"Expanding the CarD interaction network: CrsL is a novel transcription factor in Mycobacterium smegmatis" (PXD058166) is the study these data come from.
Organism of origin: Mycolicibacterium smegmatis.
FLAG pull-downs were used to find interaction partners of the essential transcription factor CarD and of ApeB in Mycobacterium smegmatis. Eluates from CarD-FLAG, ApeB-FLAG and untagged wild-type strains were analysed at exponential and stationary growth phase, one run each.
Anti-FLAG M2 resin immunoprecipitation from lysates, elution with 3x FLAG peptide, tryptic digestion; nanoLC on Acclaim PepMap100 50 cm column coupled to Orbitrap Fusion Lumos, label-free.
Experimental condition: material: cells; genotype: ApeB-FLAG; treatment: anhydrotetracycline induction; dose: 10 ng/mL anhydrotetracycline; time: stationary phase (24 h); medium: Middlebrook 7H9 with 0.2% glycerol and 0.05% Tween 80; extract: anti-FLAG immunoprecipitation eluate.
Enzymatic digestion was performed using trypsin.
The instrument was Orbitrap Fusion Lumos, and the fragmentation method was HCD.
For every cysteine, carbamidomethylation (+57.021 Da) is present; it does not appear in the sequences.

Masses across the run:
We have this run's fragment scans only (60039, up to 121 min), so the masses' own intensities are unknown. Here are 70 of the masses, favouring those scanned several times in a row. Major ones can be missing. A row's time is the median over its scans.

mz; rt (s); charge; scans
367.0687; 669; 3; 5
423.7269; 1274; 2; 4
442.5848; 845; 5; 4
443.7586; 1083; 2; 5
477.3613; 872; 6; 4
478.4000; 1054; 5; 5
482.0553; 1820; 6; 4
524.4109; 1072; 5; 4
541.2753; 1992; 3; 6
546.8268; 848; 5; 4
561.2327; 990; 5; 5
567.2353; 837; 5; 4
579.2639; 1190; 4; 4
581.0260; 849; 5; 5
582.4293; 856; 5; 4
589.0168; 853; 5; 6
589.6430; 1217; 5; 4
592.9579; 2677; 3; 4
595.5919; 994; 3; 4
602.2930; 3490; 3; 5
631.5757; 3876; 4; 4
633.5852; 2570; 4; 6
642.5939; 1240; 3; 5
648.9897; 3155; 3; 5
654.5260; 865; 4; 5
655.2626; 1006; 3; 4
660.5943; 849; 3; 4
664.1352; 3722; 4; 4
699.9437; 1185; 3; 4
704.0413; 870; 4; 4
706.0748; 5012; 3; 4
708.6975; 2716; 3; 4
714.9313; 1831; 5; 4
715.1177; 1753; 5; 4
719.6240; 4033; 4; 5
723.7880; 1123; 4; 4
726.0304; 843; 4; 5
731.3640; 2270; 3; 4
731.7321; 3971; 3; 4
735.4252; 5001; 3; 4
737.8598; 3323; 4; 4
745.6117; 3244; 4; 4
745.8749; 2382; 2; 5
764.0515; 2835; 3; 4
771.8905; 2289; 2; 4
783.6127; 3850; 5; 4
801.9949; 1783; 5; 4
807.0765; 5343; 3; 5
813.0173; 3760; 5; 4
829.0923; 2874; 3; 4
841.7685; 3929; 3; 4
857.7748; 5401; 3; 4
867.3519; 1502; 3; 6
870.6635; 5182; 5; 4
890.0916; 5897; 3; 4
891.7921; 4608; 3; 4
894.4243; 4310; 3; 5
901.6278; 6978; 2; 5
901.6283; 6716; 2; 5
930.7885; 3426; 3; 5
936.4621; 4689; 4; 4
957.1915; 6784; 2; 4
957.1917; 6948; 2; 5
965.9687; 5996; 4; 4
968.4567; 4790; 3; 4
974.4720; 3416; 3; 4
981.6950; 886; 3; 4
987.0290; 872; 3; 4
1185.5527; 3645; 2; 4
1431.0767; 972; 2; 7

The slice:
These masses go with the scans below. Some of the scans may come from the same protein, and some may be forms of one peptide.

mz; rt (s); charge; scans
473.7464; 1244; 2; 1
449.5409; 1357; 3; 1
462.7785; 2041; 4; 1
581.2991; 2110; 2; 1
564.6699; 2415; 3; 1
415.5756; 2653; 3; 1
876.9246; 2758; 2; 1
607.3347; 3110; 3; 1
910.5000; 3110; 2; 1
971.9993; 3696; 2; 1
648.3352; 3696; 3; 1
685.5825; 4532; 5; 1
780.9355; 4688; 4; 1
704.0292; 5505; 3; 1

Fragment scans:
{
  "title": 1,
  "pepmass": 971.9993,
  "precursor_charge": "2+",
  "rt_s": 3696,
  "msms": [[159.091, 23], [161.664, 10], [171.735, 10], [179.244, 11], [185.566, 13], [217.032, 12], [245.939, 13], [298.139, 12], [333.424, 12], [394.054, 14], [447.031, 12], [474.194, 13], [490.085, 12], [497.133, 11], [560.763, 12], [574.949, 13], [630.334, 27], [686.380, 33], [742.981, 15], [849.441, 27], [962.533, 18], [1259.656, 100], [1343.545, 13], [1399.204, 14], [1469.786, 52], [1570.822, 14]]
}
Peptide matches:
1) GEWTPLPAEIYPITEAR	fairly high
From: Polyketide synthase (pks, Q3L885)
Labelled peaks:
- imm W, 159.091
- internal PAE, 298.139
- b4, 474.194
- y11(2+), 630.334
- y6, 686.380
- y7, 849.441
- y8, 962.533
- y11, 1259.656
- y13, 1469.786
- y14, 1570.822

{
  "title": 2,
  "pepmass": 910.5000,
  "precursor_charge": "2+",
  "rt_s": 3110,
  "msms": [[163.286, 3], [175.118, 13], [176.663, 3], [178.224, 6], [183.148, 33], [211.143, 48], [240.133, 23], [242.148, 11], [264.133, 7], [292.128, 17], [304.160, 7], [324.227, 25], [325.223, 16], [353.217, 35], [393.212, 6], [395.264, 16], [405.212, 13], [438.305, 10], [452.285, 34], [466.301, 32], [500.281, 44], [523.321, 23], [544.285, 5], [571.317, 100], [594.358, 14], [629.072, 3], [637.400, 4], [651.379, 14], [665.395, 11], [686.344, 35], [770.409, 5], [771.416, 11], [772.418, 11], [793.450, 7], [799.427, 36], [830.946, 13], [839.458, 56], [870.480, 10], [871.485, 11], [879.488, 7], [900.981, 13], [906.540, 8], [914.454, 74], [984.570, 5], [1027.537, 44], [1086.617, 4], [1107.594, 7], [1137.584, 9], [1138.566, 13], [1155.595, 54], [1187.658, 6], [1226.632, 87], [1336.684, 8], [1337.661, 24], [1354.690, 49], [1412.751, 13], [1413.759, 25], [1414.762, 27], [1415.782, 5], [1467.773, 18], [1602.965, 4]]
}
Peptide matches:
1) AAPLLQAQIDIDAPVER	high
From: Cyclase/dehydrase (MSMEG_5690, A0R435)
Labelled peaks:
- y1, 175.118
- internal PL-CO, 183.148
- internal PL, 211.143
- b3, 240.133
- internal LQ, 242.148
- y2, 304.160
- internal PLL, 324.227
- a4, 325.223
- b4, 353.217
- internal APLL, 395.264
- a5, 438.305
- internal PLLQ, 452.285
- b5, 466.301
- y4, 500.281
- internal PLLQA, 523.321
- y5, 571.317
- b6, 594.358
- a7, 637.400
- internal PLLQAQ, 651.379
- b7, 665.395
- y6, 686.344
- b8, 793.450
- y7, 799.427
- y15-NH3(2+), 830.946
- y15(2+), 839.458
- b9, 906.540
- y8, 914.454
- y9, 1027.537
- y10-H2O, 1137.584
- y10-NH3, 1138.566
- y10, 1155.595
- y11, 1226.632
- y12-H2O, 1336.684
- y12-NH3, 1337.661
- y12, 1354.690
- y13, 1467.773

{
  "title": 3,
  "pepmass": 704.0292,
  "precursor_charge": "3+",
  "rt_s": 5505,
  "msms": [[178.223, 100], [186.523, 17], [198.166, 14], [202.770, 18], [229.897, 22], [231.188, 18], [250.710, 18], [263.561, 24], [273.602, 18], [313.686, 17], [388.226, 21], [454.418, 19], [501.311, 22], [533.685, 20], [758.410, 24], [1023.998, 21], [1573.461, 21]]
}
Peptide matches:
1) GTDPEAAADALVGLAADALGVGR	low
From: ATP-dependent transcriptional regulator (MSMEG_1598, A0QST9), if the peptide is right
Labelled peaks:
- y4, 388.226
- y5, 501.311
- y8, 758.410

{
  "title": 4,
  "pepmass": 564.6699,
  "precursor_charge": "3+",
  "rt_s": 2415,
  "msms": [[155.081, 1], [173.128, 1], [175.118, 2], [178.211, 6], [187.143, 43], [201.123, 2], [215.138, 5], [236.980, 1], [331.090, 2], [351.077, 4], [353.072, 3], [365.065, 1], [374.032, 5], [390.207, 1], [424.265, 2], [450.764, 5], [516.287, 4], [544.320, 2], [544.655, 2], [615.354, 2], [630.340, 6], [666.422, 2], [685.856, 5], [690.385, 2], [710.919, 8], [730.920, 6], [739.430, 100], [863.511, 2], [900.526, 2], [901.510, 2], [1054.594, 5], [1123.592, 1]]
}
Peptide matches:
1) TIGPLRPGALTVNLNR	high
From: Cyclase/dehydrase (MSMEG_5690, A0R435)
Labelled peaks:
- internal GP, 155.081
- internal TV-CO, 173.128
- y1, 175.118
- a2, 187.143
- internal TV, 201.123
- b2, 215.138
- internal GPLR, 424.265
- y8(2+), 450.764
- y4, 516.287
- y5, 615.354
- y13(2+), 710.919
- y14-NH3(2+), 730.920
- y14(2+), 739.430
- b9, 863.511
- y8, 900.526
- y10, 1054.594

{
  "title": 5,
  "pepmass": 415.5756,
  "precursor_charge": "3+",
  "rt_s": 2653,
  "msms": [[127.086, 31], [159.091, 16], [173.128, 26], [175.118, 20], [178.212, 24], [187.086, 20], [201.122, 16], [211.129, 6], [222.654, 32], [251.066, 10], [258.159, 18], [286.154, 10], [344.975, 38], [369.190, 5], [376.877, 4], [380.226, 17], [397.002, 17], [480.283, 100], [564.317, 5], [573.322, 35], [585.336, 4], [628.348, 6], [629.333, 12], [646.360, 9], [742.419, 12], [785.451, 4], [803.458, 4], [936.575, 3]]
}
Peptide matches:
1) VWSLISDLRR	high
From: Cyclase/dehydrase (MSMEG_5690, A0R435)
Labelled peaks:
- imm W, 159.091
- internal SL-CO, 173.128
- y1, 175.118
- internal SL, 201.122
- y3(2+), 222.654
- a2, 258.159
- b2, 286.154
- y6(2+), 380.226
- y8(2+), 480.283
- y9-H2O(2+), 564.317
- y9(2+), 573.322
- y5-H2O, 628.348
- y5-NH3, 629.333
- y5, 646.360
- y6-NH3, 742.419

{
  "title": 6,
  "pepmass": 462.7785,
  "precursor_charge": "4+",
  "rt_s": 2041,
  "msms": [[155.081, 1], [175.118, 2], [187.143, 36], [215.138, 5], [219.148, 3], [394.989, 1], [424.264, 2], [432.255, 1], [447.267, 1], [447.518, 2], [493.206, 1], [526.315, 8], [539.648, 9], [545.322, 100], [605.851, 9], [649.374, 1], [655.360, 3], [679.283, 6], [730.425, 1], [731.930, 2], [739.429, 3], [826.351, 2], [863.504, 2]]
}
Compared with scan 4, the neutral mass is about 156.10 Da heavier. Recurring here: scan 4's b2, b9 and y1.
Peptide matches:
1) TIGPLRPGALTVNLNRR	fairly high
From: Cyclase/dehydrase (MSMEG_5690, A0R435)
Labelled peaks:
- internal GP, 155.081
- y1, 175.118
- a2, 187.143
- b2, 215.138
- y14(4+), 394.989
- internal GPLR, 424.264
- b9(2+), 432.255
- y14(3+), 526.315
- y15(3+), 545.322
- y11(2+), 605.851
- y5-NH3, 655.360
- y13-NH3(2+), 731.930
- b9, 863.504

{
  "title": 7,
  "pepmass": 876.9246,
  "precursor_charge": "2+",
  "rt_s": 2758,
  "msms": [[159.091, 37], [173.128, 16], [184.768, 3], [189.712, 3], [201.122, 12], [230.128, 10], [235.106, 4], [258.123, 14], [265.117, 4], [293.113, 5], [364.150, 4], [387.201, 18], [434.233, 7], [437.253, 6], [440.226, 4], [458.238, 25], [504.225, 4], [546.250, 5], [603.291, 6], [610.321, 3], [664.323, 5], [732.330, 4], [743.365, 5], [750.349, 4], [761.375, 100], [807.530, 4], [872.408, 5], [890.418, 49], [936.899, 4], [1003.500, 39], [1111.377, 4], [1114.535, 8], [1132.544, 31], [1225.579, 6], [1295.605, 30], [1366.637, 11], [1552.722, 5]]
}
Peptide matches:
1) TVWAYELEPTETGTR	high
From: Cyclase/dehydrase (MSMEG_5690, A0R435)
Labelled peaks:
- imm W, 159.091
- a2, 173.128
- b2, 201.122
- internal WA-CO, 230.128
- internal AY, 235.106
- internal WA, 258.123
- internal YE-CO, 265.117
- internal YE, 293.113
- internal AYE, 364.150
- b3, 387.201
- y4, 434.233
- b4-H2O, 440.226
- b4, 458.238
- y5-NH3, 546.250
- b5-H2O, 603.291
- y6, 664.323
- b6-H2O, 732.330
- y7-H2O, 743.365
- b6, 750.349
- y7, 761.375
- y8-H2O, 872.408
- y8, 890.418
- y9, 1003.500
- y10-H2O, 1114.535
- y10, 1132.544
- y11, 1295.605
- y12, 1366.637
- y13, 1552.722

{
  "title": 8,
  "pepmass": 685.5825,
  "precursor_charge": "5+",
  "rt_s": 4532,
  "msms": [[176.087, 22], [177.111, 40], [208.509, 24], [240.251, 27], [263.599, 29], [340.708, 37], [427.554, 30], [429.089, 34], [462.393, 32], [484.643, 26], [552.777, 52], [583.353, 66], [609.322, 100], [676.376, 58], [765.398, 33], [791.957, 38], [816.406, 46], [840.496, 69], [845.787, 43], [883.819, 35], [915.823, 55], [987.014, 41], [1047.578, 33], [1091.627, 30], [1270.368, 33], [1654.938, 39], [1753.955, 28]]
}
Peptide matches:
1) IRAELPPLAGIAHLAGVLDDALLSAQNPERFR	low
From: Polyketide synthase (pks, Q3L885), if the peptide is right
Labelled peaks:
- b6(2+), 340.708
- y9(2+), 552.777
- b5, 583.353
- y10(2+), 609.322
- y14(2+), 816.406
- b17(2+), 840.496
- b21(2+), 1047.578

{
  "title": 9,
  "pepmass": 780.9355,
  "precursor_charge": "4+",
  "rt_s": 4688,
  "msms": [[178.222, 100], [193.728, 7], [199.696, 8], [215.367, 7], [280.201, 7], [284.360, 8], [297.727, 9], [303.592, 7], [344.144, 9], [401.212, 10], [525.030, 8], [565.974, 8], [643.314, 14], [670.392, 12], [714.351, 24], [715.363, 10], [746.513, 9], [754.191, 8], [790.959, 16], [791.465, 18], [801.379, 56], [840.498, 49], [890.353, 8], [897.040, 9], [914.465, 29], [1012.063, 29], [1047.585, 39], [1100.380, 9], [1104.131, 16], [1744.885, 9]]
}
Peptide matches:
1) IRAELPPLAGIAHLAGVLDDALLSAQNPER	fairly high
From: Polyketide synthase (pks, Q3L885)
Labelled peaks:
- internal LDD, 344.144
- y3, 401.212
- y5, 643.314
- b13(2+), 670.392
- y6, 714.351
- b16(2+), 790.959
- b16(2+) M+1, 791.465
- y7, 801.379
- b17(2+), 840.498
- b18(2+), 897.040
- y8, 914.465
- b20(2+), 1012.063
- b21(2+), 1047.585
- b22(2+), 1104.131

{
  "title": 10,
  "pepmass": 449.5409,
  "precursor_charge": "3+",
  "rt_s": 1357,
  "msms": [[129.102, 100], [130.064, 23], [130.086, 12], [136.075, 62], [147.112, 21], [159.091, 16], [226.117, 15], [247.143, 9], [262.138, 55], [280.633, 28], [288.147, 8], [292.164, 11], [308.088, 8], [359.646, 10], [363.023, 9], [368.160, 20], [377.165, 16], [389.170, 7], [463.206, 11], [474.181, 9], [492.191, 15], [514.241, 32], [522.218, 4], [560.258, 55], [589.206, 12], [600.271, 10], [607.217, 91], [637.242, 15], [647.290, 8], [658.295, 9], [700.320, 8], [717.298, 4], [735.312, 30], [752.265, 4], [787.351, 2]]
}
Peptide matches:
1) RMPEWSPQCR	high
From: Cyclase/dehydrase (MSMEG_5690, A0R435)
Labelled peaks:
- imm W, 159.091
- y4(2+), 280.633
- b2, 288.147
- y3, 463.206
- b4, 514.241
- y4, 560.258
- y5, 647.290
- b5, 700.320
- b6, 787.351

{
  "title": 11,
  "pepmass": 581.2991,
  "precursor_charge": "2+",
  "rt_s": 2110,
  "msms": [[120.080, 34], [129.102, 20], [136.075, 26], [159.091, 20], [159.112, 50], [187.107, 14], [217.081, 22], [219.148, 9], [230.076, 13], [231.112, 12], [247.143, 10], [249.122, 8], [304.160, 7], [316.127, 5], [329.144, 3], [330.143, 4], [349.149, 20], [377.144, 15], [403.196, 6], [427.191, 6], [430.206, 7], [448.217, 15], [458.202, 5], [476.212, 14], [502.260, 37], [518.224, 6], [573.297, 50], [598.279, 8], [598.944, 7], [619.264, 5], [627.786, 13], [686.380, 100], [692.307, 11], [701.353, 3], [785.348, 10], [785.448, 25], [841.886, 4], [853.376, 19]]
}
Peptide matches:
1) GGDFVLAPTER	high
From: Polyketide synthase (pks, Q3L885)
Labelled peaks:
- imm F, 120.080
- internal FV-CO, 219.148
- b3, 230.076
- internal FV, 247.143
- y2, 304.160
- a4, 349.149
- b4, 377.144
- a5, 448.217
- b5-H2O, 458.202
- b5, 476.212
- y4, 502.260
- y5, 573.297
- y6, 686.380
- y7, 785.448

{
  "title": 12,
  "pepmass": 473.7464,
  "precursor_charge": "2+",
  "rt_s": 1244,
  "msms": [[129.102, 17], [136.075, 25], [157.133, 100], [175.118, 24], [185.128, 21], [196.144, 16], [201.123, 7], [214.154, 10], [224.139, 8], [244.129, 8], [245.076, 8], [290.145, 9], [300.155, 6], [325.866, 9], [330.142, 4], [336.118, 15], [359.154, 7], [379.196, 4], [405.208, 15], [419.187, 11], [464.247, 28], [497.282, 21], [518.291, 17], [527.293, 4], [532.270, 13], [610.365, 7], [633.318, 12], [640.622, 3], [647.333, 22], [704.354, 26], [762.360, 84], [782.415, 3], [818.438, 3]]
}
Peptide matches:
1) AIDEITER	high
From: Polyketide synthase (pks, Q3L885)
Labelled peaks:
- a2, 157.133
- y1, 175.118
- b2, 185.128
- internal DE, 245.076
- b3, 300.155
- y3, 405.208
- y4, 518.291
- y5, 647.333
- y6, 762.360

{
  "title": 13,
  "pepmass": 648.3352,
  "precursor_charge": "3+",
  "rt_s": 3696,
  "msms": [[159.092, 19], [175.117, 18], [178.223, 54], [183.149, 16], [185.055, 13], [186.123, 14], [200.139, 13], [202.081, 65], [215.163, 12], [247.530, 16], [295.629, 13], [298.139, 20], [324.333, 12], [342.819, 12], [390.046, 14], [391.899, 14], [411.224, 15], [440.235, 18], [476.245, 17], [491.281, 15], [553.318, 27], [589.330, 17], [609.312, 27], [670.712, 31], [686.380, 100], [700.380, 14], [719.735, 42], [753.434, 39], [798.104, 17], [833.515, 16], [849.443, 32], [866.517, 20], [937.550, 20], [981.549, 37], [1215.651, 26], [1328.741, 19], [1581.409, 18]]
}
Peptide matches:
1) GEWTPLPAEIYPITEAR	fairly high
From: Polyketide synthase (pks, Q3L885)
Labelled peaks:
- imm W, 159.092
- y1, 175.117
- internal PAE, 298.139
- internal LPAE, 411.224
- y4, 476.245
- y5, 589.330
- y6, 686.380
- y7, 849.443
Likely co-fragmented peptide: SNVNQALYDALTVLQHR, charge 3, m/z 648.01; its peaks: b2 202.081, y3 440.235, y4 553.318, y6 753.434, y7 866.517, y8 937.550, y10 1215.651

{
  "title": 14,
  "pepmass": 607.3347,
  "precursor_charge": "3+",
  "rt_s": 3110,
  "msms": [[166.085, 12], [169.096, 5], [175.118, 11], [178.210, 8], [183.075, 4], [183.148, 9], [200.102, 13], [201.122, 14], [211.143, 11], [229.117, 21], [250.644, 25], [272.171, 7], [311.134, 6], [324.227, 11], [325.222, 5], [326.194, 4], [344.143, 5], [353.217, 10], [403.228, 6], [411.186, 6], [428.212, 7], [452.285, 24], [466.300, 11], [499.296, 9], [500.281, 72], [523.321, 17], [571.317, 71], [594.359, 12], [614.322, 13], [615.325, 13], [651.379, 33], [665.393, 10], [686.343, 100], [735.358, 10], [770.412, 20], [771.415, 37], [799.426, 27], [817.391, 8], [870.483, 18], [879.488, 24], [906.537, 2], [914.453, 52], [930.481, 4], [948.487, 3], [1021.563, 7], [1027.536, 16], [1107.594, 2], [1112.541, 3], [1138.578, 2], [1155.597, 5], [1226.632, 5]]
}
The same neutral mass as scan 2, at another charge and at about the same time. Shared peaks include scan 2's y4, y5, y6, y7, y8, y9, y10 and y11.
Peptide matches:
1) AAPLLQAQIDIDAPVER	high
From: Cyclase/dehydrase (MSMEG_5690, A0R435)
Labelled peaks:
- internal AP, 169.096
- y1, 175.118
- internal PL-CO, 183.148
- internal QA, 200.102
- internal ID-CO, 201.122
- internal PL, 211.143
- internal ID, 229.117
- y4(2+), 250.644
- internal PLL, 324.227
- a4, 325.222
- internal DID, 344.143
- b4, 353.217
- y3, 403.228
- internal AQID, 428.212
- internal PLLQ, 452.285
- b5, 466.300
- y4, 500.281
- internal PLLQA, 523.321
- y5, 571.317
- b6, 594.359
- internal PLLQAQ, 651.379
- b7, 665.393
- y6, 686.343
- y7, 799.426
- b9, 906.537
- y8, 914.453
- b10, 1021.563
- y9, 1027.536
- y10-NH3, 1138.578
- y10, 1155.597
- y11, 1226.632

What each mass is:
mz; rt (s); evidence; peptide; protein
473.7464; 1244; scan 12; AIDEITER; pks
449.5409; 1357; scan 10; RMPEWSPQCR; Cyclase/dehydrase (A0R435)
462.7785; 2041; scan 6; TIGPLRPGALTVNLNRR; Cyclase/dehydrase (A0R435)
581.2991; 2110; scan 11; GGDFVLAPTER; pks
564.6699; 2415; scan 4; TIGPLRPGALTVNLNR; Cyclase/dehydrase (A0R435)
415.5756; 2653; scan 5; VWSLISDLRR; Cyclase/dehydrase (A0R435)
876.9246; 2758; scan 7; TVWAYELEPTETGTR; Cyclase/dehydrase (A0R435)
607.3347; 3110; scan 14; AAPLLQAQIDIDAPVER; Cyclase/dehydrase (A0R435)
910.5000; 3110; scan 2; AAPLLQAQIDIDAPVER; Cyclase/dehydrase (A0R435)
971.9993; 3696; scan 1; GEWTPLPAEIYPITEAR; pks
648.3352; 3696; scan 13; GEWTPLPAEIYPITEAR; pks
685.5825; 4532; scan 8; IRAELPPLAGIAHLAGVLDDALLSAQNPERFR (uncertain); pks, if the peptide is right
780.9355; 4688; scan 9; IRAELPPLAGIAHLAGVLDDALLSAQNPER; pks
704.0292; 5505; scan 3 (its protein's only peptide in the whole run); GTDPEAAADALVGLAADALGVGR (uncertain); ATP-dependent transcriptional regulator (A0QST9), if the peptide is right (rests on one peptide)

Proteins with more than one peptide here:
- Scans 1, 9, 11, 12 and 13: 4 peptides of Polyketide synthase (pks, Q3L885). These scans cover residues 2967-2977, 3250-3266, 3337-3344 and 3369-3398 of its 3652 residues. Scan 8 may belong here too.
- Scans 2, 4, 5, 6, 7, 10 and 14: 6 peptides of Cyclase/dehydrase (MSMEG_5690, A0R435). These scans cover residues 2-37, 41-57 and 86-100 of its 150 residues.